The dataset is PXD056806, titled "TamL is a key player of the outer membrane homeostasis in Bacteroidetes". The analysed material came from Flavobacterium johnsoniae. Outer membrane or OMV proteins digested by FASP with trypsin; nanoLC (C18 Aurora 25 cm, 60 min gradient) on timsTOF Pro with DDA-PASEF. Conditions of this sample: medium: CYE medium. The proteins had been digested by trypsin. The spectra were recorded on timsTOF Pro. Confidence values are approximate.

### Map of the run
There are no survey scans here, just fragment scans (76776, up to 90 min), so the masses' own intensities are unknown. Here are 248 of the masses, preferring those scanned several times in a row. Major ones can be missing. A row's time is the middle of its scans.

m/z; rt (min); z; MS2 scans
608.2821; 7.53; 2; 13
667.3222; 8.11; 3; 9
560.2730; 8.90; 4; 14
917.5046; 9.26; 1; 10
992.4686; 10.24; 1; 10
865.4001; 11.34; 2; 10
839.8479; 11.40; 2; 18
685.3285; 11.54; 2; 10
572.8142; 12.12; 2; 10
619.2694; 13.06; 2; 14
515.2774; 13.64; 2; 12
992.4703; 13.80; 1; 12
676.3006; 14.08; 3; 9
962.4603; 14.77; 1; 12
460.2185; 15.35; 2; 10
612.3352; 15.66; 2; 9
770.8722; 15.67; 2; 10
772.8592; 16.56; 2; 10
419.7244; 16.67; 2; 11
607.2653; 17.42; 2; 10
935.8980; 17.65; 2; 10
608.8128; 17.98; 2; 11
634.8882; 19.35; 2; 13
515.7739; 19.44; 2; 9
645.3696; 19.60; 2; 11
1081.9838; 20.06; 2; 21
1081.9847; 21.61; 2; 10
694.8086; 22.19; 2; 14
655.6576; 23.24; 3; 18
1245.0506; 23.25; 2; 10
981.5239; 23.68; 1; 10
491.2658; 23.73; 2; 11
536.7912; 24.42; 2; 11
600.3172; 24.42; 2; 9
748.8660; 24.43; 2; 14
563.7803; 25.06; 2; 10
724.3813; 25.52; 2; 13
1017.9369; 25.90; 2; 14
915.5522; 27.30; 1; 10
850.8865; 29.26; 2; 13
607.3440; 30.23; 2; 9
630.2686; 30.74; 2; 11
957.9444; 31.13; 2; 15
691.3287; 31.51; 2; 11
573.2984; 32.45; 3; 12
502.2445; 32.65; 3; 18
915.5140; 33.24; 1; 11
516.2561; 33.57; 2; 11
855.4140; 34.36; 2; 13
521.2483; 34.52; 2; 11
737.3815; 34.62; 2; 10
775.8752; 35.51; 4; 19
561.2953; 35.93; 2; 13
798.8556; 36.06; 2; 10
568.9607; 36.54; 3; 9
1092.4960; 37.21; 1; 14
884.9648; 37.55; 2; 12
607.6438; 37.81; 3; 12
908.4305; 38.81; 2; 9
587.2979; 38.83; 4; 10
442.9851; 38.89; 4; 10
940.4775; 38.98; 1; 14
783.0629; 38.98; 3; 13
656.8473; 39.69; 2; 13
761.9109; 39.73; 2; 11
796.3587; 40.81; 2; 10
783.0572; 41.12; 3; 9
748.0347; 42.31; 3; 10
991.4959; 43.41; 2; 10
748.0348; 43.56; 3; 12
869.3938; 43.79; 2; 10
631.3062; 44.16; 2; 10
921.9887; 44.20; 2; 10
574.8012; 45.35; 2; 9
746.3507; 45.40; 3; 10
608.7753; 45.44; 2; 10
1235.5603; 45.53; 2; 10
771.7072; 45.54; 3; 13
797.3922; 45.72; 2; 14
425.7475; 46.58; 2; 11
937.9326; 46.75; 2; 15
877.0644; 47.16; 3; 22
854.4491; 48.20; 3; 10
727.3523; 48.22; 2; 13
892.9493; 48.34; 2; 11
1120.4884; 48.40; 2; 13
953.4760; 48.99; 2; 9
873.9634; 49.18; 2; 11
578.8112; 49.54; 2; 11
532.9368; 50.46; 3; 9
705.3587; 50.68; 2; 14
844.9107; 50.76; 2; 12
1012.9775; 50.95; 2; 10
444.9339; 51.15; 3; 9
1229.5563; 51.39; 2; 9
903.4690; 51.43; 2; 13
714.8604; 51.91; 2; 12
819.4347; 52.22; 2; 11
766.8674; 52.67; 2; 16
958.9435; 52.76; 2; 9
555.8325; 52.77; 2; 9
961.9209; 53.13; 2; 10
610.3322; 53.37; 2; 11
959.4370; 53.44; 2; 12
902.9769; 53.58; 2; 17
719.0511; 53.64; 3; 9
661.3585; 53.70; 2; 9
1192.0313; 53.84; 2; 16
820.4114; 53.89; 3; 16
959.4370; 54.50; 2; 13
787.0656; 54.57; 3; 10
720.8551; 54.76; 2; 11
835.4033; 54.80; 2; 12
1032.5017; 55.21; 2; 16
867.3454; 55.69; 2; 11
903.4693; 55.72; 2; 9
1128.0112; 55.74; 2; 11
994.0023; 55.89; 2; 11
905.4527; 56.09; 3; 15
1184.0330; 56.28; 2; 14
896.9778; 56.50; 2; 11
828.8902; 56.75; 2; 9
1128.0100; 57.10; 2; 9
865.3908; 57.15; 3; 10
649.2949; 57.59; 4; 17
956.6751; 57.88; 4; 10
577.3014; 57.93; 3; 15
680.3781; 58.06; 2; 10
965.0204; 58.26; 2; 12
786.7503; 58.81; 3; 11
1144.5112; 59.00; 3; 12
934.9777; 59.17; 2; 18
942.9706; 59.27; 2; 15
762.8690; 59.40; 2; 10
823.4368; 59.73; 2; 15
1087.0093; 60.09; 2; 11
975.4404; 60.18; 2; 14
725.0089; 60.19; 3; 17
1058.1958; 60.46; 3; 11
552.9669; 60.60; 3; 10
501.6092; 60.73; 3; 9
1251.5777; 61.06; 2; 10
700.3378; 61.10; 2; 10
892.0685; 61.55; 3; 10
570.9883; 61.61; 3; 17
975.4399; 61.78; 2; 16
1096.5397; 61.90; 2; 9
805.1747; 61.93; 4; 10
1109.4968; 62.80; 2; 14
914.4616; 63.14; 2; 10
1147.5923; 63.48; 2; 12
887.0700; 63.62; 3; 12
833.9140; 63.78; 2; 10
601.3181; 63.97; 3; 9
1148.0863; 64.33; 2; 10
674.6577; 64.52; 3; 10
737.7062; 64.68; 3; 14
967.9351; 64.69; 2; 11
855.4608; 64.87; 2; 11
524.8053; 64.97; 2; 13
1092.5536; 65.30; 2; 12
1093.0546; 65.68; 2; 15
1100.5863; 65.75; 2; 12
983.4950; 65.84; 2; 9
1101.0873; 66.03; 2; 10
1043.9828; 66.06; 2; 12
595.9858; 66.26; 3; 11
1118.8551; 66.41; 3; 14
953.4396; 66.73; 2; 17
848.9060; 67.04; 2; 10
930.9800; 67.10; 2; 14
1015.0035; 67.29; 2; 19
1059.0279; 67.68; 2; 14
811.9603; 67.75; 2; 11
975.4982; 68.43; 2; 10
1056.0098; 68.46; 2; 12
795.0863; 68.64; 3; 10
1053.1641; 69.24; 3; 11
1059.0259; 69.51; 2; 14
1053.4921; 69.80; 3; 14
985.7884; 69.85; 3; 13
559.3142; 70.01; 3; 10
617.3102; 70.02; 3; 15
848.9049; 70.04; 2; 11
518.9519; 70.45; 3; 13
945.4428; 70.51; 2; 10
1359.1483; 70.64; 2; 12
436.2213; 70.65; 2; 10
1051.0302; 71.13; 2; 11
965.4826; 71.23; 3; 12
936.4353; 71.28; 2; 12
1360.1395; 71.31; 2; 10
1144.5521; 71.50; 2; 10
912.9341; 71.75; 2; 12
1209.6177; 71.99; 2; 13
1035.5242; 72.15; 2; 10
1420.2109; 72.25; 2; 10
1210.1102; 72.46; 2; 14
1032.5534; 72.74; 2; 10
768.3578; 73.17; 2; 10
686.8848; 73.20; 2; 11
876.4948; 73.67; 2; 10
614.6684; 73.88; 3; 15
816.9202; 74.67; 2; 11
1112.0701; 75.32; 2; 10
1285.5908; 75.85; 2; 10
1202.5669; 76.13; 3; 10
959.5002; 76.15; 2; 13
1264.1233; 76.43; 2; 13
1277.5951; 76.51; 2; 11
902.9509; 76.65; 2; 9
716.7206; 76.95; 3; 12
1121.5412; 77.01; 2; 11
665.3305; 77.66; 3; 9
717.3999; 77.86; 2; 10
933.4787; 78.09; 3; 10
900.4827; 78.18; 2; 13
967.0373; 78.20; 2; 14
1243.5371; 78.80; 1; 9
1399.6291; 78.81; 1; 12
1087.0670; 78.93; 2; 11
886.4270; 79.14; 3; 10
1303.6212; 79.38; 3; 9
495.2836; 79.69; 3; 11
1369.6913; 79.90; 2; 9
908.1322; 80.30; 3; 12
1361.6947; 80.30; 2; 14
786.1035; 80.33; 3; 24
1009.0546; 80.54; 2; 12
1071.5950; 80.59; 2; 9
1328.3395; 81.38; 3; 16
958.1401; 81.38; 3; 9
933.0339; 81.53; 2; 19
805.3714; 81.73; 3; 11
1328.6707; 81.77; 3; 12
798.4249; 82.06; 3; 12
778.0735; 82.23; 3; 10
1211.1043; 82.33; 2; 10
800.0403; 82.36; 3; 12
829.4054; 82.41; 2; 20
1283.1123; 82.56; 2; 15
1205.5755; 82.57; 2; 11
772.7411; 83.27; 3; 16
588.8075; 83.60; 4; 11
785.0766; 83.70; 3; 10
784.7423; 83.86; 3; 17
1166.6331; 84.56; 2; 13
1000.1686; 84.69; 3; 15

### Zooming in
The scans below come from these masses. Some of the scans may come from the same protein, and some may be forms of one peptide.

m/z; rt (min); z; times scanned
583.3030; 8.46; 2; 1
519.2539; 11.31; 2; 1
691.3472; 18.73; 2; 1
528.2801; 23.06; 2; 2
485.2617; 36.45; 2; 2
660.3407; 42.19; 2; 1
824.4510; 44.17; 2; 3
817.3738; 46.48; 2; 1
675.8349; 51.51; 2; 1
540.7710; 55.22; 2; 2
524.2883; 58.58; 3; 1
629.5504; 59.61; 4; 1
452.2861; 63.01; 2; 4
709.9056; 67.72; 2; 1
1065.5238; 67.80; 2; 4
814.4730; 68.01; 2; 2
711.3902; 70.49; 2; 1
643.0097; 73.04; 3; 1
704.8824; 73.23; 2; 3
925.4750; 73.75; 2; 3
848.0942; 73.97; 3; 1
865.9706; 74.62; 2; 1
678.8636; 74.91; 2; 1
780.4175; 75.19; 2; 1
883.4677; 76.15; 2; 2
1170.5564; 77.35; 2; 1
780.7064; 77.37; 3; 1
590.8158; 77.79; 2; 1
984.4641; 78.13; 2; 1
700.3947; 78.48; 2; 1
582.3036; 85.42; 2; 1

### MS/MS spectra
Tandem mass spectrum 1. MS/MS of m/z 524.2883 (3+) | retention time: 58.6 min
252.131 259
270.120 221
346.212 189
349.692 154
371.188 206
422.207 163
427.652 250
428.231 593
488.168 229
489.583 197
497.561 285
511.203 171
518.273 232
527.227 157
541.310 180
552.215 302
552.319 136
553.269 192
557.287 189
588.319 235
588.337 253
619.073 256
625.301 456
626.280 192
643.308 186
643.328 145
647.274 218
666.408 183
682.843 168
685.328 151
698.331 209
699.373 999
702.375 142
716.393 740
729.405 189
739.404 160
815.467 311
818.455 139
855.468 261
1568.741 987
Putative peptide: GRDVQSIVQELQAK [90%]
Matched peaks:
252.131 259 unassigned
270.120 221 unassigned
346.212 189 y3
349.692 154 y6-H2O++
371.188 206 unassigned
422.207 163 unassigned
427.652 250 unassigned
428.231 593 b4
488.168 229 unassigned
489.583 197 unassigned
497.561 285 unassigned
511.203 171 unassigned
518.273 232 unassigned
527.227 157 unassigned
541.310 180 unassigned
552.215 302 unassigned
552.319 136 unassigned
553.269 192 unassigned
557.287 189 unassigned
588.319 235 unassigned
588.337 253 y5
619.073 256 unassigned
625.301 456 b6-H2O
626.280 192 b6-NH3
643.308 186 b6
643.328 145 unassigned
647.274 218 unassigned
666.408 183 unassigned
682.843 168 unassigned
685.328 151 unassigned
698.331 209 unassigned
699.373 999 y6-NH3
702.375 142 unassigned
716.393 740 y6
729.405 189 unassigned
739.404 160 unassigned
815.467 311 y7
818.455 139 unassigned
855.468 261 b8
1568.741 987 unassigned

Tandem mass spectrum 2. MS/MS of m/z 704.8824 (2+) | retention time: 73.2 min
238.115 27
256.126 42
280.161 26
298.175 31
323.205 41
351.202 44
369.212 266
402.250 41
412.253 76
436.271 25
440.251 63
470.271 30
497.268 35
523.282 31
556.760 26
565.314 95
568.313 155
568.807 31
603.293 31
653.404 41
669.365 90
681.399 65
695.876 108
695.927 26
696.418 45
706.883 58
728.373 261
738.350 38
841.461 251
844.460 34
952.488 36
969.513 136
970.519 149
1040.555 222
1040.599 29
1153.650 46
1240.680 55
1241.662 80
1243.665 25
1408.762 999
Putative peptide: APSLAQIYYNLR [99%]
Matched peaks:
238.115 27 b3-H2O
256.126 42 b3
280.161 26 unassigned
298.175 31 PSL internal
323.205 41 unassigned
351.202 44 b4-H2O
369.212 266 b4
402.250 41 y3
412.253 76 unassigned
436.271 25 unassigned
440.251 63 b5
470.271 30 unassigned
497.268 35 unassigned
523.282 31 unassigned
556.760 26 unassigned
565.314 95 y4
568.313 155 b6
568.807 31 y9-NH3++
603.293 31 unassigned
653.404 41 a7
669.365 90 y11++
681.399 65 b7
695.876 108 precursor-H2O++
695.927 26 unassigned
696.418 45 unassigned
706.883 58 unassigned
728.373 261 y5
738.350 38 unassigned
841.461 251 y6
844.460 34 b8
952.488 36 y7-NH3
969.513 136 y7
970.519 149 y7 13C
1040.555 222 y8
1040.599 29 unassigned
1153.650 46 y9
1240.680 55 y10
1241.662 80 unassigned
1243.665 25 unassigned
1408.762 999 precursor

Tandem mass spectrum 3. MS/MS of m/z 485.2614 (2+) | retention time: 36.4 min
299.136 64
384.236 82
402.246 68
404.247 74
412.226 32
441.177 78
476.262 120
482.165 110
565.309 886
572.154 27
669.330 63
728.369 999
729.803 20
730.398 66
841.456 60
Relative to scan 2, this peptide measures about 439.24 Da lighter. The peaks in common include that scan's y3, y4, y5 and y6.
Putative peptide: QIYYNLR [99%]
Matched peaks:
299.136 64 unassigned
384.236 82 y3-H2O
402.246 68 y3
404.247 74 unassigned
412.226 32 unassigned
441.177 78 YYN internal
476.262 120 precursor-H2O++
482.165 110 unassigned
565.309 886 y4
572.154 27 unassigned
669.330 63 unassigned
728.369 999 y5
729.803 20 unassigned
730.398 66 unassigned
841.456 60 y6

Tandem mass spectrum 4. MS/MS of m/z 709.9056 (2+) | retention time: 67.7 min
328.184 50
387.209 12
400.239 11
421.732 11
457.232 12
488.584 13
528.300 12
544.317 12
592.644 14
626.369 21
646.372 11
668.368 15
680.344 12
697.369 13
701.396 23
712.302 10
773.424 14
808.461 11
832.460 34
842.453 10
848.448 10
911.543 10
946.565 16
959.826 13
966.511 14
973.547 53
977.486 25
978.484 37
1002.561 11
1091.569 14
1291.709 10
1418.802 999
Putative peptide: RLEQVFSLIGEK [90%]
Matched peaks:
328.184 50 unassigned
387.209 12 unassigned
400.239 11 unassigned
421.732 11 b7-H2O++
457.232 12 unassigned
488.584 13 unassigned
528.300 12 unassigned
544.317 12 unassigned
592.644 14 unassigned
626.369 21 b5
646.372 11 y6
668.368 15 unassigned
680.344 12 unassigned
697.369 13 unassigned
701.396 23 precursor-NH3++
712.302 10 unassigned
773.424 14 b6
808.461 11 unassigned
832.460 34 unassigned
842.453 10 b7-H2O
848.448 10 unassigned
911.543 10 unassigned
946.565 16 unassigned
959.826 13 unassigned
966.511 14 unassigned
973.547 53 b8
977.486 25 unassigned
978.484 37 unassigned
1002.561 11 y9-H2O
1091.569 14 unassigned
1291.709 10 unassigned
1418.802 999 precursor

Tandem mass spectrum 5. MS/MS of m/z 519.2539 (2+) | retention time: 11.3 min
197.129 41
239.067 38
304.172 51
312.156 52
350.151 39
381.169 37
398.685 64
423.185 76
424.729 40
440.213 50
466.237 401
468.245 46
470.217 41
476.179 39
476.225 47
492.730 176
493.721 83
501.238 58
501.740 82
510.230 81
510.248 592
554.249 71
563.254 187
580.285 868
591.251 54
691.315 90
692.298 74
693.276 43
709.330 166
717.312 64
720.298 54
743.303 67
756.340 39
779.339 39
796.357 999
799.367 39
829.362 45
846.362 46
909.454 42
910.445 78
Putative peptide: QLSENYQR [99%]
Matched peaks:
197.129 41 unassigned
239.067 38 unassigned
304.172 51 unassigned
312.156 52 b3-NH3
350.151 39 unassigned
381.169 37 unassigned
398.685 64 y6++
423.185 76 unassigned
424.729 40 unassigned
440.213 50 b4-H2O
466.237 401 y3
468.245 46 unassigned
470.217 41 unassigned
476.179 39 unassigned
476.225 47 unassigned
492.730 176 unassigned
493.721 83 unassigned
501.238 58 unassigned
501.740 82 unassigned
510.230 81 unassigned
510.248 592 precursor-H2O++
554.249 71 b5-H2O
563.254 187 y4-NH3
580.285 868 y4
591.251 54 unassigned
691.315 90 y5-H2O
692.298 74 y5-NH3
693.276 43 unassigned
709.330 166 y5
717.312 64 b6-H2O
720.298 54 unassigned
743.303 67 unassigned
756.340 39 unassigned
779.339 39 y6-NH3
796.357 999 y6
799.367 39 unassigned
829.362 45 unassigned
846.362 46 b7-NH3
909.454 42 y7
910.445 78 unassigned

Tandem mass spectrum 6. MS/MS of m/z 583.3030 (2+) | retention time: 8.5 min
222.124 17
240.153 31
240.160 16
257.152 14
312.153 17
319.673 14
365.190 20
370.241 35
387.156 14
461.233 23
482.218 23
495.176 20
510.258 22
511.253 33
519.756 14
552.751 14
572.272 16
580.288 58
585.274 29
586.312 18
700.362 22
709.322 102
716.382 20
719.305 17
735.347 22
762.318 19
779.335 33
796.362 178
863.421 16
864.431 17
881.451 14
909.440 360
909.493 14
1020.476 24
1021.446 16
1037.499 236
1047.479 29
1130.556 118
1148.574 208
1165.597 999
Against scan 5, the neutral mass is about 128.10 Da heavier. Shared peaks include that scan's y4, y5, y6 and y7.
Putative peptide: KQLSENYQR [99%]
Matched peaks:
222.124 17 unassigned
240.153 31 unassigned
240.160 16 unassigned
257.152 14 unassigned
312.153 17 unassigned
319.673 14 unassigned
365.190 20 unassigned
370.241 35 b3
387.156 14 unassigned
461.233 23 unassigned
482.218 23 unassigned
495.176 20 unassigned
510.258 22 y8-H2O++
511.253 33 unassigned
519.756 14 unassigned
552.751 14 unassigned
572.272 16 unassigned
580.288 58 y4
585.274 29 unassigned
586.312 18 b5
700.362 22 b6
709.322 102 y5
716.382 20 unassigned
719.305 17 unassigned
735.347 22 unassigned
762.318 19 unassigned
779.335 33 y6-NH3
796.362 178 y6
863.421 16 b7
864.431 17 b7 13C
881.451 14 unassigned
909.440 360 y7
909.493 14 unassigned
1020.476 24 y8-NH3
1021.446 16 unassigned
1037.499 236 y8
1047.479 29 unassigned
1130.556 118 unassigned
1148.574 208 unassigned
1165.597 999 precursor

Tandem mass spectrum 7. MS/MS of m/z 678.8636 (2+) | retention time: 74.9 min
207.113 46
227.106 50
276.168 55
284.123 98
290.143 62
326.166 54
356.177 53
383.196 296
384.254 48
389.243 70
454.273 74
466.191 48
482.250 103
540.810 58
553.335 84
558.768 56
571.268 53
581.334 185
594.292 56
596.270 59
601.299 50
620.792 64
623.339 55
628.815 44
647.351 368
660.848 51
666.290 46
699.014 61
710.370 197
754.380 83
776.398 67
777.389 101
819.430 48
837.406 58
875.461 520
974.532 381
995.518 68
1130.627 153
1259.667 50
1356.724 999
Putative peptide: PEGVVVEPFLDR [99%]
Matched peaks:
207.113 46 unassigned
227.106 50 b2
276.168 55 unassigned
284.123 98 b3
290.143 62 y2
326.166 54 unassigned
356.177 53 unassigned
383.196 296 b4
384.254 48 unassigned
389.243 70 unassigned
454.273 74 unassigned
466.191 48 unassigned
482.250 103 unassigned
540.810 58 unassigned
553.335 84 a6
558.768 56 unassigned
571.268 53 unassigned
581.334 185 b6
594.292 56 unassigned
596.270 59 unassigned
601.299 50 unassigned
620.792 64 unassigned
623.339 55 unassigned
628.815 44 unassigned
647.351 368 y5
660.848 51 unassigned
666.290 46 unassigned
699.014 61 unassigned
710.370 197 b7
754.380 83 unassigned
776.398 67 y6
777.389 101 unassigned
819.430 48 unassigned
837.406 58 unassigned
875.461 520 y7
974.532 381 y8
995.518 68 unassigned
1130.627 153 y10
1259.667 50 y11
1356.724 999 precursor

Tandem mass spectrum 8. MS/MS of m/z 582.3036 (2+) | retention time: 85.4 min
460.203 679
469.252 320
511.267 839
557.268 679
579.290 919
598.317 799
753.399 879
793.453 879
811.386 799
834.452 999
Putative peptide: (pyro)-QIWGINFFR [90%]
Matched peaks:
460.203 679 unassigned
469.252 320 y3
511.267 839 unassigned
557.268 679 unassigned
579.290 919 unassigned
598.317 799 unassigned
753.399 879 y6
793.453 879 unassigned
811.386 799 unassigned
834.452 999 unassigned

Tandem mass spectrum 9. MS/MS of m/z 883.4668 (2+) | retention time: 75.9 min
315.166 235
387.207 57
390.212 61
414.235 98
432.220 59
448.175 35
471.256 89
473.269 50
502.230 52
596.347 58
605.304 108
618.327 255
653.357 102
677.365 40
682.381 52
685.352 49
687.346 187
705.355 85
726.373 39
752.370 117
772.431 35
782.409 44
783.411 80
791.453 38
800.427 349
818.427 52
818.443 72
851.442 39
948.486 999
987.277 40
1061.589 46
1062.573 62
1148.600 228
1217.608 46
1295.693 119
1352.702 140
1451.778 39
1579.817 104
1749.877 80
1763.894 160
Putative peptide: SVQVGFSIPVFSQSQR [99%]
Matched peaks:
315.166 235 b3
387.207 57 unassigned
390.212 61 y3
414.235 98 b4
432.220 59 unassigned
448.175 35 unassigned
471.256 89 b5
473.269 50 unassigned
502.230 52 unassigned
596.347 58 unassigned
605.304 108 y5
618.327 255 b6
653.357 102 unassigned
677.365 40 a7
682.381 52 unassigned
685.352 49 unassigned
687.346 187 b7-H2O
705.355 85 b7
726.373 39 y13++
752.370 117 y6
772.431 35 unassigned
782.409 44 unassigned
783.411 80 unassigned
791.453 38 unassigned
800.427 349 b8-H2O
818.427 52 unassigned
818.443 72 b8
851.442 39 y7
948.486 999 y8
987.277 40 unassigned
1061.589 46 y9
1062.573 62 unassigned
1148.600 228 y10
1217.608 46 unassigned
1295.693 119 y11
1352.702 140 y12
1451.778 39 y13
1579.817 104 y14
1749.877 80 unassigned
1763.894 160 unassigned

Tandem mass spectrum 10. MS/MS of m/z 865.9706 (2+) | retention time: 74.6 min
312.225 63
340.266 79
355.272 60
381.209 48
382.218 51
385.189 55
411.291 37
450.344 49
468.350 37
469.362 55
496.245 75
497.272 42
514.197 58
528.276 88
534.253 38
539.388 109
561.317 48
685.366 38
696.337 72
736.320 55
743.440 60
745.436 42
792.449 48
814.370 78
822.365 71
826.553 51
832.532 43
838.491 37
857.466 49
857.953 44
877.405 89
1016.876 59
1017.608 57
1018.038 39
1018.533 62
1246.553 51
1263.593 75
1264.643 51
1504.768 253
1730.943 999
Putative peptide: LLLKADSLYADFYAK [99%]
Matched peaks:
312.225 63 unassigned
340.266 79 b3
355.272 60 unassigned
381.209 48 y3
382.218 51 unassigned
385.189 55 unassigned
411.291 37 unassigned
450.344 49 b4-H2O
468.350 37 b4
469.362 55 unassigned
496.245 75 unassigned
497.272 42 unassigned
514.197 58 unassigned
528.276 88 y4
534.253 38 unassigned
539.388 109 b5
561.317 48 unassigned
685.366 38 unassigned
696.337 72 y12++
736.320 55 unassigned
743.440 60 unassigned
745.436 42 unassigned
792.449 48 unassigned
814.370 78 unassigned
822.365 71 unassigned
826.553 51 unassigned
832.532 43 unassigned
838.491 37 unassigned
857.466 49 precursor-NH3++
857.953 44 unassigned
877.405 89 y7
1016.876 59 unassigned
1017.608 57 b9
1018.038 39 unassigned
1018.533 62 unassigned
1246.553 51 y11-NH3
1263.593 75 y11
1264.643 51 unassigned
1504.768 253 y13
1730.943 999 unassigned

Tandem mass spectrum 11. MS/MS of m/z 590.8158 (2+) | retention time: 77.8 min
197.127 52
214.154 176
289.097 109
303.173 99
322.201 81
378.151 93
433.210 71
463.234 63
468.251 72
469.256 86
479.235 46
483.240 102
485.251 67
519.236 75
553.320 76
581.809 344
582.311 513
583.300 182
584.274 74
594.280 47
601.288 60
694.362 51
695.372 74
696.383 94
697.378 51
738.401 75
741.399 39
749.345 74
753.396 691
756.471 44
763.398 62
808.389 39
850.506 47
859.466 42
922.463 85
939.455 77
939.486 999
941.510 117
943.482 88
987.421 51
Putative peptide: QIWGINFFR [99%]
Matched peaks:
197.127 52 unassigned
214.154 176 a2
289.097 109 unassigned
303.173 99 unassigned
322.201 81 unassigned
378.151 93 unassigned
433.210 71 unassigned
463.234 63 unassigned
468.251 72 unassigned
469.256 86 y3
479.235 46 unassigned
483.240 102 unassigned
485.251 67 b4
519.236 75 unassigned
553.320 76 unassigned
581.809 344 precursor-H2O++
582.311 513 unassigned
583.300 182 y4
584.274 74 unassigned
594.280 47 unassigned
601.288 60 unassigned
694.362 51 b6-H2O
695.372 74 unassigned
696.383 94 y5
697.378 51 unassigned
738.401 75 unassigned
741.399 39 unassigned
749.345 74 unassigned
753.396 691 unassigned
756.471 44 unassigned
763.398 62 unassigned
808.389 39 unassigned
850.506 47 unassigned
859.466 42 unassigned
922.463 85 y7-NH3
939.455 77 unassigned
939.486 999 y7
941.510 117 unassigned
943.482 88 unassigned
987.421 51 unassigned

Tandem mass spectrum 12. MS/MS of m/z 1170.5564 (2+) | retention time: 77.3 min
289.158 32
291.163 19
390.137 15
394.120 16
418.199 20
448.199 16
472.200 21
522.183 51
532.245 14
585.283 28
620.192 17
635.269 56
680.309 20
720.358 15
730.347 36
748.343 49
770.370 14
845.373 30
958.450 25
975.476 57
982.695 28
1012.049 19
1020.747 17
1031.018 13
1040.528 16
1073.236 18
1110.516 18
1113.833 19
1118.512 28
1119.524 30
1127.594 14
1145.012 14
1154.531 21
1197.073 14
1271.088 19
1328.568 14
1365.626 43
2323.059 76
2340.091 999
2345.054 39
Putative peptide: YDDQILNLGPFEQQFNENR [90%]
Matched peaks:
289.158 32 y2
291.163 19 unassigned
390.137 15 unassigned
394.120 16 b3
418.199 20 y3
448.199 16 unassigned
472.200 21 DDQI internal
522.183 51 b4
532.245 14 y4
585.283 28 unassigned
620.192 17 unassigned
635.269 56 b5
680.309 20 unassigned
720.358 15 a6
730.347 36 b6-H2O
748.343 49 b6
770.370 14 unassigned
845.373 30 b7-NH3
958.450 25 b8-NH3
975.476 57 b8
982.695 28 unassigned
1012.049 19 unassigned
1020.747 17 unassigned
1031.018 13 unassigned
1040.528 16 unassigned
1073.236 18 unassigned
1110.516 18 unassigned
1113.833 19 unassigned
1118.512 28 unassigned
1119.524 30 unassigned
1127.594 14 unassigned
1145.012 14 unassigned
1154.531 21 unassigned
1197.073 14 unassigned
1271.088 19 unassigned
1328.568 14 unassigned
1365.626 43 y11
2323.059 76 unassigned
2340.091 999 precursor
2345.054 39 unassigned

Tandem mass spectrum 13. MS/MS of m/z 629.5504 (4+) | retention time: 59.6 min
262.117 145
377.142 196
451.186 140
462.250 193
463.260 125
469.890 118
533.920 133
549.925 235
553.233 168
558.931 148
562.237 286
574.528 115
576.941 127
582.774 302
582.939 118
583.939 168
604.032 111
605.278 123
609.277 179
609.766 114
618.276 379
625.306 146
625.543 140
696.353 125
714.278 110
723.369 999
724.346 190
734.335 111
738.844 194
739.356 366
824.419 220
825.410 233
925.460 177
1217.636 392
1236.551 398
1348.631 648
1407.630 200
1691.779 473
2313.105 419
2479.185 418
Putative peptide: SPHEFDAGGHSLLQNTTNFDISK [90%]
Matched peaks:
262.117 145 NF internal
377.142 196 unassigned
451.186 140 b4
462.250 193 y4
463.260 125 unassigned
469.890 118 unassigned
533.920 133 unassigned
549.925 235 unassigned
553.233 168 unassigned
558.931 148 unassigned
562.237 286 unassigned
574.528 115 unassigned
576.941 127 unassigned
582.774 302 unassigned
582.939 118 unassigned
583.939 168 unassigned
604.032 111 unassigned
605.278 123 unassigned
609.277 179 b12-H2O++
609.766 114 unassigned
618.276 379 b12++
625.306 146 precursor-NH3++++
625.543 140 unassigned
696.353 125 unassigned
714.278 110 unassigned
723.369 999 y6
724.346 190 unassigned
734.335 111 unassigned
738.844 194 b14++
739.356 366 unassigned
824.419 220 y7
825.410 233 unassigned
925.460 177 y8
1217.636 392 unassigned
1236.551 398 unassigned
1348.631 648 b13
1407.630 200 unassigned
1691.779 473 b16
2313.105 419 y21-H2O
2479.185 418 unassigned

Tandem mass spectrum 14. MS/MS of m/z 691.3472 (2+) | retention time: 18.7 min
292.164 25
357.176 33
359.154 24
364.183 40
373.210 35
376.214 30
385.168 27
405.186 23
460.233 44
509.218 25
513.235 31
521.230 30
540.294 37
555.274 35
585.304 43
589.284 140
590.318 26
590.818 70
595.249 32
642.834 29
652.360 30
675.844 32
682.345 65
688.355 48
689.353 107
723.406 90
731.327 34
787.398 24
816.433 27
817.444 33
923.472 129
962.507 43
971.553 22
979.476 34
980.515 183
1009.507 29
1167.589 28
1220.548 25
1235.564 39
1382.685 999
Putative peptide: SDTVYKVESPEK [99%]
Matched peaks:
292.164 25 unassigned
357.176 33 unassigned
359.154 24 unassigned
364.183 40 unassigned
373.210 35 y3
376.214 30 unassigned
385.168 27 b4-H2O
405.186 23 unassigned
460.233 44 y4
509.218 25 unassigned
513.235 31 unassigned
521.230 30 unassigned
540.294 37 unassigned
555.274 35 unassigned
585.304 43 unassigned
589.284 140 y5
590.318 26 y10++
590.818 70 unassigned
595.249 32 unassigned
642.834 29 unassigned
652.360 30 unassigned
675.844 32 unassigned
682.345 65 precursor-H2O++
688.355 48 y6
689.353 107 unassigned
723.406 90 unassigned
731.327 34 unassigned
787.398 24 unassigned
816.433 27 y7
817.444 33 unassigned
923.472 129 unassigned
962.507 43 unassigned
971.553 22 unassigned
979.476 34 unassigned
980.515 183 unassigned
1009.507 29 unassigned
1167.589 28 unassigned
1220.548 25 unassigned
1235.564 39 b11
1382.685 999 unassigned

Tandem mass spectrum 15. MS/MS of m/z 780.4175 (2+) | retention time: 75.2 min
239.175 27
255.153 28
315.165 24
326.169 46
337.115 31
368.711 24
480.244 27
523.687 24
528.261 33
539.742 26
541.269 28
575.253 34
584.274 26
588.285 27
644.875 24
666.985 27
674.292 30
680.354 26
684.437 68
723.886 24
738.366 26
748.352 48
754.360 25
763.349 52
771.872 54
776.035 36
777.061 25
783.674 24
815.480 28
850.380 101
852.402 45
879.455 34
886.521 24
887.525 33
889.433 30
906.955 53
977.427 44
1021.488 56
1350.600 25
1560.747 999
Putative peptide: LSAMGDVAMTVPVLR [90%]
Matched peaks:
239.175 27 unassigned
255.153 28 unassigned
315.165 24 unassigned
326.169 46 unassigned
337.115 31 unassigned
368.711 24 unassigned
480.244 27 unassigned
523.687 24 unassigned
528.261 33 unassigned
539.742 26 unassigned
541.269 28 unassigned
575.253 34 b6
584.274 26 unassigned
588.285 27 unassigned
644.875 24 unassigned
666.985 27 unassigned
674.292 30 unassigned
680.354 26 y13++
684.437 68 y6
723.886 24 y14++
738.366 26 unassigned
748.352 48 unassigned
754.360 25 unassigned
763.349 52 unassigned
771.872 54 unassigned
776.035 36 unassigned
777.061 25 unassigned
783.674 24 unassigned
815.480 28 y7
850.380 101 unassigned
852.402 45 unassigned
879.455 34 unassigned
886.521 24 y8
887.525 33 unassigned
889.433 30 unassigned
906.955 53 unassigned
977.427 44 b10
1021.488 56 unassigned
1350.600 25 unassigned
1560.747 999 unassigned

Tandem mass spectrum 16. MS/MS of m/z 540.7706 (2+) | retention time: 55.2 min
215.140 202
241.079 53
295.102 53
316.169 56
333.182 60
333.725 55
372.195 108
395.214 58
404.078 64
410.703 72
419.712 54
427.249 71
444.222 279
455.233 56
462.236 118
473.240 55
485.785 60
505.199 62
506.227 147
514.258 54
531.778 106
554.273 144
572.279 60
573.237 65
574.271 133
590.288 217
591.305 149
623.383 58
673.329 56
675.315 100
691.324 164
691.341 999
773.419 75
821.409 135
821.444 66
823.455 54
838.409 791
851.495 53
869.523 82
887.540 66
Putative peptide: ELFTQEWK [99%]
Matched peaks:
215.140 202 a2
241.079 53 unassigned
295.102 53 unassigned
316.169 56 y2-NH3
333.182 60 unassigned
333.725 55 unassigned
372.195 108 b3-H2O
395.214 58 unassigned
404.078 64 unassigned
410.703 72 y6-H2O++
419.712 54 y6++
427.249 71 unassigned
444.222 279 y3-H2O
455.233 56 unassigned
462.236 118 y3
473.240 55 b4-H2O
485.785 60 unassigned
505.199 62 unassigned
506.227 147 FTQE internal
514.258 54 unassigned
531.778 106 unassigned
554.273 144 unassigned
572.279 60 y4-H2O
573.237 65 unassigned
574.271 133 unassigned
590.288 217 y4
591.305 149 unassigned
623.383 58 unassigned
673.329 56 y5-H2O
675.315 100 unassigned
691.324 164 unassigned
691.341 999 y5
773.419 75 unassigned
821.409 135 unassigned
821.444 66 unassigned
823.455 54 unassigned
838.409 791 y6
851.495 53 unassigned
869.523 82 unassigned
887.540 66 unassigned

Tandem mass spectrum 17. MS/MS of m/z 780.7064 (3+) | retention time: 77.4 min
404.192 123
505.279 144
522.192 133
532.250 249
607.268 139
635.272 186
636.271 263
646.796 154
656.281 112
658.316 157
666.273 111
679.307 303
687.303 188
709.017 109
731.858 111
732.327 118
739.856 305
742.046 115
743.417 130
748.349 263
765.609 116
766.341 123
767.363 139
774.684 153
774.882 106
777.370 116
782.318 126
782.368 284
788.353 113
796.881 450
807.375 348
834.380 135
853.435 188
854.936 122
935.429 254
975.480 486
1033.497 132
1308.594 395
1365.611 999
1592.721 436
The same neutral mass as scan 12, at another charge and at about the same time. Shared peaks include that scan's b4, b5, b6, b8, y4 and y11.
Putative peptide: YDDQILNLGPFEQQFNENR [99%]
Matched peaks:
404.192 123 y6++
505.279 144 unassigned
522.192 133 b4
532.250 249 y4
607.268 139 unassigned
635.272 186 b5
636.271 263 unassigned
646.796 154 unassigned
656.281 112 unassigned
658.316 157 unassigned
666.273 111 unassigned
679.307 303 y5
687.303 188 unassigned
709.017 109 unassigned
731.858 111 unassigned
732.327 118 unassigned
739.856 305 y12++
742.046 115 unassigned
743.417 130 unassigned
748.349 263 b6
765.609 116 unassigned
766.341 123 unassigned
767.363 139 unassigned
774.684 153 precursor-H2O+++
774.882 106 unassigned
777.370 116 unassigned
782.318 126 unassigned
782.368 284 unassigned
788.353 113 y13-NH3++
796.881 450 y13++
807.375 348 y6
834.380 135 unassigned
853.435 188 y14++
854.936 122 unassigned
935.429 254 y7
975.480 486 b8
1033.497 132 unassigned
1308.594 395 y10
1365.611 999 y11
1592.721 436 y13

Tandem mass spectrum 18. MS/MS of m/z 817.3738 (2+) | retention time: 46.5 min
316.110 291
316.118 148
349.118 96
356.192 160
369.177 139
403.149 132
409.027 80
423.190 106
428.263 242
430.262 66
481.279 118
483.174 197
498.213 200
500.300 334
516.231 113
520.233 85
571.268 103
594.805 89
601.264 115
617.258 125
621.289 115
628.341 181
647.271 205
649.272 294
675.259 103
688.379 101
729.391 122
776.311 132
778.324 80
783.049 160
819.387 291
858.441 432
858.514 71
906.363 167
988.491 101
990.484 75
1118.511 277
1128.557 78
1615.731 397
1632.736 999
Putative peptide: EGESIMEETEAGPVR [99%]
Matched peaks:
316.110 291 b3
316.118 148 unassigned
349.118 96 unassigned
356.192 160 y7-H2O++
369.177 139 unassigned
403.149 132 b4
409.027 80 unassigned
423.190 106 unassigned
428.263 242 y4
430.262 66 unassigned
481.279 118 unassigned
483.174 197 unassigned
498.213 200 b5-H2O
500.300 334 unassigned
516.231 113 b5
520.233 85 unassigned
571.268 103 unassigned
594.805 89 unassigned
601.264 115 unassigned
617.258 125 unassigned
621.289 115 unassigned
628.341 181 y6
647.271 205 b6
649.272 294 unassigned
675.259 103 unassigned
688.379 101 unassigned
729.391 122 y7
776.311 132 b7
778.324 80 unassigned
783.049 160 unassigned
819.387 291 unassigned
858.441 432 y8
858.514 71 unassigned
906.363 167 unassigned
988.491 101 unassigned
990.484 75 unassigned
1118.511 277 y10
1128.557 78 unassigned
1615.731 397 unassigned
1632.736 999 unassigned

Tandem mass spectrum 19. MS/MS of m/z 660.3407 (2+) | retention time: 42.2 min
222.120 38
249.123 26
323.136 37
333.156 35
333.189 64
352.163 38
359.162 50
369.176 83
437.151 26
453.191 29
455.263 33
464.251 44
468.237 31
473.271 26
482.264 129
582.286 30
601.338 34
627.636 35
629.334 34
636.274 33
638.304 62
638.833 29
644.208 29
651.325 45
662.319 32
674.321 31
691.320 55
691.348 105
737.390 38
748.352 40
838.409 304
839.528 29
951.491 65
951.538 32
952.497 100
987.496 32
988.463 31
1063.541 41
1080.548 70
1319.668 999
Putative peptide: (pyro)-QKELFTQEWK [90%]
Matched peaks:
222.120 38 b2-H2O
249.123 26 unassigned
323.136 37 unassigned
333.156 35 unassigned
333.189 64 y2
352.163 38 unassigned
359.162 50 unassigned
369.176 83 b3
437.151 26 unassigned
453.191 29 unassigned
455.263 33 unassigned
464.251 44 b4-H2O
468.237 31 unassigned
473.271 26 unassigned
482.264 129 b4
582.286 30 unassigned
601.338 34 a5
627.636 35 unassigned
629.334 34 b5
636.274 33 unassigned
638.304 62 unassigned
638.833 29 unassigned
644.208 29 unassigned
651.325 45 precursor-H2O++
662.319 32 unassigned
674.321 31 y5-NH3
691.320 55 unassigned
691.348 105 y5
737.390 38 unassigned
748.352 40 unassigned
838.409 304 y6
839.528 29 unassigned
951.491 65 y7
951.538 32 unassigned
952.497 100 unassigned
987.496 32 b8
988.463 31 unassigned
1063.541 41 unassigned
1080.548 70 y8
1319.668 999 precursor

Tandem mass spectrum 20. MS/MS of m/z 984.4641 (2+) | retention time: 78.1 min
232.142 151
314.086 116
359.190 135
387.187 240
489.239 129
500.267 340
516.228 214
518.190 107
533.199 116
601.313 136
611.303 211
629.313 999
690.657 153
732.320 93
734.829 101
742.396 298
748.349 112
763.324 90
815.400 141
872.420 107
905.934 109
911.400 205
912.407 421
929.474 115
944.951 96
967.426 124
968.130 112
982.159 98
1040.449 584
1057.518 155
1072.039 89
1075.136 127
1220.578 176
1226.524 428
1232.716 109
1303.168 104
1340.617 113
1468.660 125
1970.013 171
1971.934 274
Putative peptide: ASDILEIWEYEC(cam)NIGR [99%]
Matched peaks:
232.142 151 y2
314.086 116 unassigned
359.190 135 a4
387.187 240 b4
489.239 129 unassigned
500.267 340 b5
516.228 214 unassigned
518.190 107 unassigned
533.199 116 unassigned
601.313 136 unassigned
611.303 211 b6-H2O
629.313 999 b6
690.657 153 unassigned
732.320 93 unassigned
734.829 101 y11++
742.396 298 b7
748.349 112 y6
763.324 90 unassigned
815.400 141 unassigned
872.420 107 unassigned
905.934 109 unassigned
911.400 205 y7
912.407 421 unassigned
929.474 115 unassigned
944.951 96 unassigned
967.426 124 unassigned
968.130 112 unassigned
982.159 98 unassigned
1040.449 584 y8
1057.518 155 b9
1072.039 89 unassigned
1075.136 127 unassigned
1220.578 176 b10
1226.524 428 y9
1232.716 109 unassigned
1303.168 104 unassigned
1340.617 113 unassigned
1468.660 125 y11
1970.013 171 unassigned
1971.934 274 unassigned

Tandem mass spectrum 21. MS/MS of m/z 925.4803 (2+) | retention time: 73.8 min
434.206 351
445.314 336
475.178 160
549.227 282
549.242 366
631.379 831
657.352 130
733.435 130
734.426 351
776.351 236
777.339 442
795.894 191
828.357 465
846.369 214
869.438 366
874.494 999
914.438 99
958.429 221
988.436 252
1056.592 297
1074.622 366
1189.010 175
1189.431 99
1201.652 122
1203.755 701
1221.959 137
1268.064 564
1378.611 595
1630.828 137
Putative peptide: IFGDDLDSLAATADKLGK [60%] or something unlisted [40%]
Matched peaks:
434.206 351 unassigned
445.314 336 y4
475.178 160 unassigned
549.227 282 unassigned
549.242 366 unassigned
631.379 831 y6
657.352 130 unassigned
733.435 130 unassigned
734.426 351 unassigned
776.351 236 b7
777.339 442 unassigned
795.894 191 unassigned
828.357 465 unassigned
846.369 214 unassigned
869.438 366 unassigned
874.494 999 y9
914.438 99 unassigned
958.429 221 unassigned
988.436 252 unassigned
1056.592 297 y11-H2O
1074.622 366 y11
1189.010 175 unassigned
1189.431 99 unassigned
1201.652 122 unassigned
1203.755 701 unassigned
1221.959 137 unassigned
1268.064 564 unassigned
1378.611 595 unassigned
1630.828 137 unassigned

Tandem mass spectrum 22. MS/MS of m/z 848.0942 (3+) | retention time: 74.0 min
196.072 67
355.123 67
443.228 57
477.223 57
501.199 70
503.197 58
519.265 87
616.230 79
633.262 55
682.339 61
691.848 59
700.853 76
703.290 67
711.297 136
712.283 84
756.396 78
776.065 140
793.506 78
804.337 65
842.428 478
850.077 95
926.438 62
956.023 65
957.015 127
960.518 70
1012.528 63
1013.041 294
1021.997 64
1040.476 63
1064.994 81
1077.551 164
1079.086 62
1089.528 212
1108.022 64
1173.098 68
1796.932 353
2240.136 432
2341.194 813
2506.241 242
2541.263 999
Putative peptide: NSTSENLITAINDHLSVTEEQVK [90%]
Matched peaks:
196.072 67 unassigned
355.123 67 unassigned
443.228 57 unassigned
477.223 57 unassigned
501.199 70 b5-H2O
503.197 58 unassigned
519.265 87 unassigned
616.230 79 b6-NH3
633.262 55 unassigned
682.339 61 unassigned
691.848 59 unassigned
700.853 76 unassigned
703.290 67 unassigned
711.297 136 unassigned
712.283 84 unassigned
756.396 78 y13++
776.065 140 unassigned
793.506 78 unassigned
804.337 65 unassigned
842.428 478 y15++
850.077 95 unassigned
926.438 62 unassigned
956.023 65 unassigned
957.015 127 unassigned
960.518 70 unassigned
1012.528 63 y18++
1013.041 294 unassigned
1021.997 64 unassigned
1040.476 63 unassigned
1064.994 81 unassigned
1077.551 164 unassigned
1079.086 62 unassigned
1089.528 212 unassigned
1108.022 64 unassigned
1173.098 68 unassigned
1796.932 353 y16
2240.136 432 y20
2341.194 813 y21
2506.241 242 unassigned
2541.263 999 unassigned

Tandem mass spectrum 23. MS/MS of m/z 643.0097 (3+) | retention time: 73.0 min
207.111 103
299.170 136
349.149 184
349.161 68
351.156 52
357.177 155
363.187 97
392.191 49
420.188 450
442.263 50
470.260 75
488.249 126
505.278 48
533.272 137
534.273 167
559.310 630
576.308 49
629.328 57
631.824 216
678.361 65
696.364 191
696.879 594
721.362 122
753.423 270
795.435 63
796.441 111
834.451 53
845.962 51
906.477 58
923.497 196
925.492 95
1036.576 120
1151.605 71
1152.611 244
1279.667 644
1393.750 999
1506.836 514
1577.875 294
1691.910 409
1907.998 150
Putative peptide: no reliable match
Some peaks fit a peptide that may have been co-isolated: SFNAILQDIQVHPVTDK (3+), giving b3 (349.149), y3 (363.187), b4 (420.188), b5 (533.272), y5 (559.310), y6 (696.364), y7 (795.435), y8 (923.497), y9 (1036.576), y10 (1151.605), y11 (1279.667)

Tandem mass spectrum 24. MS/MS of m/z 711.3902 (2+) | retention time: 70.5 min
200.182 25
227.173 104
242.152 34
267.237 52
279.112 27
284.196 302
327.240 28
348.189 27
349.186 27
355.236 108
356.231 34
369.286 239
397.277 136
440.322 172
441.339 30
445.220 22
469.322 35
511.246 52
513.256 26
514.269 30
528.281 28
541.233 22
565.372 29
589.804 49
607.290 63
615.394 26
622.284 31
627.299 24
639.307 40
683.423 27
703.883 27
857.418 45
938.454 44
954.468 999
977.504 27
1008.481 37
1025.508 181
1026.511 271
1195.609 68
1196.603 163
Putative peptide: LIGIAPFAQYNSK [99%]
Matched peaks:
200.182 25 unassigned
227.173 104 b2
242.152 34 GIA internal
267.237 52 unassigned
279.112 27 unassigned
284.196 302 b3
327.240 28 unassigned
348.189 27 y3
349.186 27 unassigned
355.236 108 IGIA internal
356.231 34 unassigned
369.286 239 a4
397.277 136 b4
440.322 172 unassigned
441.339 30 unassigned
445.220 22 unassigned
469.322 35 unassigned
511.246 52 y4
513.256 26 y9++
514.269 30 unassigned
528.281 28 unassigned
541.233 22 unassigned
565.372 29 b6
589.804 49 y11-NH3++
607.290 63 PFAQY internal
615.394 26 unassigned
622.284 31 y5-NH3
627.299 24 unassigned
639.307 40 y5
683.423 27 unassigned
703.883 27 unassigned
857.418 45 y7
938.454 44 unassigned
954.468 999 y8
977.504 27 unassigned
1008.481 37 y9-NH3
1025.508 181 y9
1026.511 271 unassigned
1195.609 68 y11
1196.603 163 unassigned

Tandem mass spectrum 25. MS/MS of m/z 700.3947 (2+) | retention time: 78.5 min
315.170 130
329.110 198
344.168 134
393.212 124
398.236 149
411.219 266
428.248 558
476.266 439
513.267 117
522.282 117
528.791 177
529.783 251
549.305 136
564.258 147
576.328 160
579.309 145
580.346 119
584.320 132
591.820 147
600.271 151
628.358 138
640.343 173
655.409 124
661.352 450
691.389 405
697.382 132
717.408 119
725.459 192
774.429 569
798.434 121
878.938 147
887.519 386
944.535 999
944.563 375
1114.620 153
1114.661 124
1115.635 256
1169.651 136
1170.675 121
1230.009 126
Putative peptide: N(deam)GLGIGILNAVTEK [80%] or something unlisted [20%]
Matched peaks:
315.170 130 unassigned
329.110 198 unassigned
344.168 134 unassigned
393.212 124 unassigned
398.236 149 unassigned
411.219 266 unassigned
428.248 558 unassigned
476.266 439 y4
513.267 117 b6
522.282 117 unassigned
528.791 177 unassigned
529.783 251 unassigned
549.305 136 y11-NH3++
564.258 147 unassigned
576.328 160 unassigned
579.309 145 unassigned
580.346 119 unassigned
584.320 132 unassigned
591.820 147 unassigned
600.271 151 unassigned
628.358 138 unassigned
640.343 173 unassigned
655.409 124 unassigned
661.352 450 y6
691.389 405 precursor-H2O++
697.382 132 unassigned
717.408 119 unassigned
725.459 192 unassigned
774.429 569 y7
798.434 121 unassigned
878.938 147 unassigned
887.519 386 y8
944.535 999 y9
944.563 375 unassigned
1114.620 153 unassigned
1114.661 124 y11
1115.635 256 unassigned
1169.651 136 unassigned
1170.675 121 unassigned
1230.009 126 unassigned

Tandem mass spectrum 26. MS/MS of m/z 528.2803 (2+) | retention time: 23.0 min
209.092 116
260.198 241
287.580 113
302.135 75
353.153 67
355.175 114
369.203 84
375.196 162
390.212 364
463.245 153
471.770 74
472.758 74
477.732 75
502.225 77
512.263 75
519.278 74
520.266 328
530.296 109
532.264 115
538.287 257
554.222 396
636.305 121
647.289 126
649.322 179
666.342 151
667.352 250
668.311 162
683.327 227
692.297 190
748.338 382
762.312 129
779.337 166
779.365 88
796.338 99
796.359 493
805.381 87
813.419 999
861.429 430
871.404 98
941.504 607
Putative peptide: NKFQYDIK [99%]
Matched peaks:
209.092 116 unassigned
260.198 241 y2
287.580 113 unassigned
302.135 75 unassigned
353.153 67 unassigned
355.175 114 unassigned
369.203 84 unassigned
375.196 162 unassigned
390.212 364 b3
463.245 153 unassigned
471.770 74 unassigned
472.758 74 unassigned
477.732 75 unassigned
502.225 77 unassigned
512.263 75 unassigned
519.278 74 precursor-H2O++
520.266 328 unassigned
530.296 109 unassigned
532.264 115 unassigned
538.287 257 y4
554.222 396 FQYD internal
636.305 121 unassigned
647.289 126 unassigned
649.322 179 y5-NH3
666.342 151 y5
667.352 250 unassigned
668.311 162 unassigned
683.327 227 unassigned
692.297 190 unassigned
748.338 382 unassigned
762.312 129 unassigned
779.337 166 b6-NH3
779.365 88 unassigned
796.338 99 unassigned
796.359 493 b6
805.381 87 unassigned
813.419 999 y6
861.429 430 unassigned
871.404 98 unassigned
941.504 607 y7

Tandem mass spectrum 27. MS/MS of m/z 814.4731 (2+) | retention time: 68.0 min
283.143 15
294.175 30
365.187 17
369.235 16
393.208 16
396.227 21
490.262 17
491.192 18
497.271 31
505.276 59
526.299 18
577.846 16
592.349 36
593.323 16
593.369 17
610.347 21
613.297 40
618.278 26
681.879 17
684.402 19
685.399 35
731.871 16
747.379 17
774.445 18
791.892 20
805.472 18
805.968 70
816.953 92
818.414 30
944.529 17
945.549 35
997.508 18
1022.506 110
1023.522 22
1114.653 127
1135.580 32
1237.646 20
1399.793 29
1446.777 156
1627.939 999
Putative peptide: TKNGLGIGILNAVTEK [60%] or something unlisted [40%]
Matched peaks:
283.143 15 unassigned
294.175 30 unassigned
365.187 17 unassigned
369.235 16 unassigned
393.208 16 unassigned
396.227 21 unassigned
490.262 17 unassigned
491.192 18 unassigned
497.271 31 b5-NH3
505.276 59 unassigned
526.299 18 unassigned
577.846 16 unassigned
592.349 36 unassigned
593.323 16 unassigned
593.369 17 unassigned
610.347 21 unassigned
613.297 40 unassigned
618.278 26 unassigned
681.879 17 unassigned
684.402 19 b7
685.399 35 unassigned
731.871 16 unassigned
747.379 17 unassigned
774.445 18 y7
791.892 20 unassigned
805.472 18 precursor-H2O++
805.968 70 precursor-NH3++
816.953 92 unassigned
818.414 30 unassigned
944.529 17 y9
945.549 35 unassigned
997.508 18 unassigned
1022.506 110 unassigned
1023.522 22 unassigned
1114.653 127 y11
1135.580 32 unassigned
1237.646 20 unassigned
1399.793 29 unassigned
1446.777 156 unassigned
1627.939 999 precursor

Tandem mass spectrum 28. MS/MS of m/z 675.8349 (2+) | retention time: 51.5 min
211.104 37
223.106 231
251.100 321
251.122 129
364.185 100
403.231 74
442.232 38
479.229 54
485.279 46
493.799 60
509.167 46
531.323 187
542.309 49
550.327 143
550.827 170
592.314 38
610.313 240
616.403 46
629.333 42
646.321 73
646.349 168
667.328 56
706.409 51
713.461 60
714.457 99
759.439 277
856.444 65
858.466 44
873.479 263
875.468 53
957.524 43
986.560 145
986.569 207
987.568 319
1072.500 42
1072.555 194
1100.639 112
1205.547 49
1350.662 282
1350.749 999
Putative peptide: MFDDEPDKILK [90%]
Matched peaks:
211.104 37 unassigned
223.106 231 unassigned
251.100 321 unassigned
251.122 129 a2
364.185 100 unassigned
403.231 74 unassigned
442.232 38 unassigned
479.229 54 unassigned
485.279 46 unassigned
493.799 60 unassigned
509.167 46 b4
531.323 187 unassigned
542.309 49 unassigned
550.327 143 unassigned
550.827 170 unassigned
592.314 38 unassigned
610.313 240 y10++
616.403 46 y5
629.333 42 unassigned
646.321 73 unassigned
646.349 168 unassigned
667.328 56 precursor-NH3++
706.409 51 unassigned
713.461 60 y6
714.457 99 unassigned
759.439 277 unassigned
856.444 65 unassigned
858.466 44 unassigned
873.479 263 unassigned
875.468 53 unassigned
957.524 43 y8
986.560 145 unassigned
986.569 207 unassigned
987.568 319 unassigned
1072.500 42 unassigned
1072.555 194 y9
1100.639 112 unassigned
1205.547 49 unassigned
1350.662 282 precursor
1350.749 999 unassigned
Probably co-isolated: SYIINIDKVER (2+), giving b2 (251.100), b3 (364.185), y3 (403.231), y4 (531.323), y5 (646.349), y6 (759.439), y7 (873.479), y8 (986.560)

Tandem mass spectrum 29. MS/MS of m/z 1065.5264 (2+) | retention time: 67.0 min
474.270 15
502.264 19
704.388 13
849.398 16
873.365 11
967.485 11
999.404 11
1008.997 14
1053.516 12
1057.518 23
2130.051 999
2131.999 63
Putative peptide: LPAGYSITYGGSFENLNQAK [60%] or something unlisted [40%]
Matched peaks:
474.270 15 a5
502.264 19 b5
704.388 13 unassigned
849.398 16 unassigned
873.365 11 unassigned
967.485 11 unassigned
999.404 11 unassigned
1008.997 14 y19++
1053.516 12 unassigned
1057.518 23 unassigned
2130.051 999 precursor
2131.999 63 unassigned

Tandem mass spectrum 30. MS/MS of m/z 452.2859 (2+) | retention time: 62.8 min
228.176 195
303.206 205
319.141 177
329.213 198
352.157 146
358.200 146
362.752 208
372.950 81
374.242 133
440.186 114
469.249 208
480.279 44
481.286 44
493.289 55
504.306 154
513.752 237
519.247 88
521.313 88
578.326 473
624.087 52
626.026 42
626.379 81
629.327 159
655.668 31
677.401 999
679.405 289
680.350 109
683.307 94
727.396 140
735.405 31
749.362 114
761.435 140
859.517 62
Putative peptide: IIVGFNIK [99%]
Matched peaks:
228.176 195 unassigned
303.206 205 unassigned
319.141 177 GFN internal
329.213 198 unassigned
352.157 146 unassigned
358.200 146 unassigned
362.752 208 unassigned
372.950 81 unassigned
374.242 133 y3
440.186 114 unassigned
469.249 208 unassigned
480.279 44 unassigned
481.286 44 unassigned
493.289 55 unassigned
504.306 154 unassigned
513.752 237 unassigned
519.247 88 unassigned
521.313 88 y4
578.326 473 y5
624.087 52 unassigned
626.026 42 unassigned
626.379 81 unassigned
629.327 159 unassigned
655.668 31 unassigned
677.401 999 y6
679.405 289 unassigned
680.350 109 unassigned
683.307 94 unassigned
727.396 140 unassigned
735.405 31 unassigned
749.362 114 unassigned
761.435 140 unassigned
859.517 62 unassigned

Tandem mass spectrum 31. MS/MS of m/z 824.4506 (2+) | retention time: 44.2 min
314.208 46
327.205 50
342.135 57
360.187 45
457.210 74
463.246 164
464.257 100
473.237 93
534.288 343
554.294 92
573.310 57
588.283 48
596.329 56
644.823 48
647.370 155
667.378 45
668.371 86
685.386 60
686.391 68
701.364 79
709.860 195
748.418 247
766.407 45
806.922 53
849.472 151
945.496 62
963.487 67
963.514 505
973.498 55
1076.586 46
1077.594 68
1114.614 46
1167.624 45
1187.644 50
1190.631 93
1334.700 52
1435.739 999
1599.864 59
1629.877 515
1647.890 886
Putative peptide: VLTGSNLNTTIASTQK [99%]
Matched peaks:
314.208 46 b3
327.205 50 unassigned
342.135 57 unassigned
360.187 45 unassigned
457.210 74 unassigned
463.246 164 y4
464.257 100 unassigned
473.237 93 unassigned
534.288 343 y5
554.294 92 b6-H2O
573.310 57 unassigned
588.283 48 unassigned
596.329 56 unassigned
644.823 48 unassigned
647.370 155 y6
667.378 45 b7-H2O
668.371 86 b7-NH3
685.386 60 b7
686.391 68 unassigned
701.364 79 unassigned
709.860 195 y14-NH3++
748.418 247 y7
766.407 45 y15-NH3++
806.922 53 unassigned
849.472 151 y8
945.496 62 y9-H2O
963.487 67 unassigned
963.514 505 y9
973.498 55 unassigned
1076.586 46 y10
1077.594 68 unassigned
1114.614 46 b11
1167.624 45 b12-H2O
1187.644 50 unassigned
1190.631 93 y11
1334.700 52 y13
1435.739 999 y14
1599.864 59 unassigned
1629.877 515 unassigned
1647.890 886 precursor

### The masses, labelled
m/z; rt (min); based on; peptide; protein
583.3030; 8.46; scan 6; KQLSENYQR; Cobalt-zinc-cadmium resistance protein CzcA (A0A1M6Y2J2)
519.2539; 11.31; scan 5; QLSENYQR; Cobalt-zinc-cadmium resistance protein CzcA (A0A1M6Y2J2)
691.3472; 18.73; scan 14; SDTVYKVESPEK; Cobalt-zinc-cadmium resistance protein CzcA (A0A1M6Y2J2)
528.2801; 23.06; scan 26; NKFQYDIK; TonB-dependent receptor (A5FH32)
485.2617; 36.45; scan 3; QIYYNLR; TonB-dependent receptor (A5FH32)
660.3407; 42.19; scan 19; (pyro)-QKELFTQEWK; Cobalt-zinc-cadmium resistance protein CzcA (A0A1M6Y2J2)
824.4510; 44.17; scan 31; VLTGSNLNTTIASTQK; Cobalt-zinc-cadmium resistance protein CzcA (A0A1M6Y2J2)
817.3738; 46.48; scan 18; EGESIMEETEAGPVR; Uncharacterized protein (A5FGJ1)
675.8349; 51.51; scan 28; MFDDEPDKILK; Uncharacterized protein (A5FJ27)
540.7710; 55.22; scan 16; ELFTQEWK; Cobalt-zinc-cadmium resistance protein CzcA (A0A1M6Y2J2)
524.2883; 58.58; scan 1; GRDVQSIVQELQAK; Cobalt-zinc-cadmium resistance protein CzcA (A0A1M6Y2J2)
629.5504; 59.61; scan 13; SPHEFDAGGHSLLQNTTNFDISK; TonB-dependent receptor (A5FH32)
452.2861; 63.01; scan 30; IIVGFNIK; Cobalt-zinc-cadmium resistance protein CzcA (A0A1M6Y2J2)
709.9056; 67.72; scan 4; RLEQVFSLIGEK; Uncharacterized protein (A5FGJ1)
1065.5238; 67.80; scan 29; LPAGYSITYGGSFENLNQAK (uncertain); Cobalt-zinc-cadmium resistance protein CzcA (A0A1M6Y2J2), if the peptide is right
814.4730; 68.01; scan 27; TKNGLGIGILNAVTEK (uncertain); Uncharacterized protein (A5FJ27), if the peptide is right
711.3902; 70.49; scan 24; LIGIAPFAQYNSK; Glycosyltransferase family 9 (A5FL36)
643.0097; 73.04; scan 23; no label; -
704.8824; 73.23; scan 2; APSLAQIYYNLR; TonB-dependent receptor (A5FH32)
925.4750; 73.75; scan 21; IFGDDLDSLAATADKLGK (uncertain); Cobalt-zinc-cadmium resistance protein CzcA (A0A1M6Y2J2), if the peptide is right
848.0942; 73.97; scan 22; NSTSENLITAINDHLSVTEEQVK; Uncharacterized protein (A5FGJ1)
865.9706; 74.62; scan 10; LLLKADSLYADFYAK; Cobalt-zinc-cadmium resistance protein CzcA (A0A1M6Y2J2)
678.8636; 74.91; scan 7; PEGVVVEPFLDR; Cobalt-zinc-cadmium resistance protein CzcA (A0A1M6Y2J2)
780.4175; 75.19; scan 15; LSAMGDVAMTVPVLR; Glycosyltransferase family 9 (A5FL36)
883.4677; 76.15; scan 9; SVQVGFSIPVFSQSQR; Cobalt-zinc-cadmium resistance protein CzcA (A0A1M6Y2J2)
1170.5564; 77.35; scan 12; YDDQILNLGPFEQQFNENR; Uncharacterized protein (A5FJ27)
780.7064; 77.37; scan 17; YDDQILNLGPFEQQFNENR; Uncharacterized protein (A5FJ27)
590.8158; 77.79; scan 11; QIWGINFFR; Uncharacterized protein (A5FJ27)
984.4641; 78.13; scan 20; ASDILEIWEYEC(cam)NIGR; XRE family transcriptional regulator (A0A1J7C9A1)
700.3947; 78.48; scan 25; N(deam)GLGIGILNAVTEK (uncertain); Uncharacterized protein (A5FJ27), if the peptide is right
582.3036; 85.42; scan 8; (pyro)-QIWGINFFR; Uncharacterized protein (A5FJ27)

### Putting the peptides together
- Scans 1, 5, 6, 7, 9, 10, 14, 16, 19, 30 and 31: 11 peptides of Cobalt-zinc-cadmium resistance protein CzcA (SAMN05444388_1253, A0A1M6Y2J2). These scans cover residues 320-331, 580-595, 828-849, 1142-1151, 1184-1198, 1247-1258, 1325-1340 and 1369-1377 of its 1446 residues. Scans 21 and 29 may belong here too.
- Scans 2, 3, 13 and 26: 4 peptides of TonB-dependent receptor (Fjoh_2466, A5FH32). These scans cover residues 427-434, 445-467 and 619-630 of its 887 residues.
- Scans 4, 18 and 22: 3 peptides of Uncharacterized protein (Fjoh_2659, A5FGJ1). These scans cover residues 86-120 and 135-149 of its 217 residues.
- Scans 8, 11, 12, 17 and 28: 3 peptides of Uncharacterized protein (Fjoh_1765, A5FJ27). These scans cover residues 86-96, 183-191 and 282-300 of its 808 residues. Scans 25 and 27 may belong here too.
- Scans 15 and 24: 2 peptides of Glycosyltransferase family 9 (Fjoh_1046, A5FL36). These scans cover residues 3-17 and 171-183 of its 335 residues.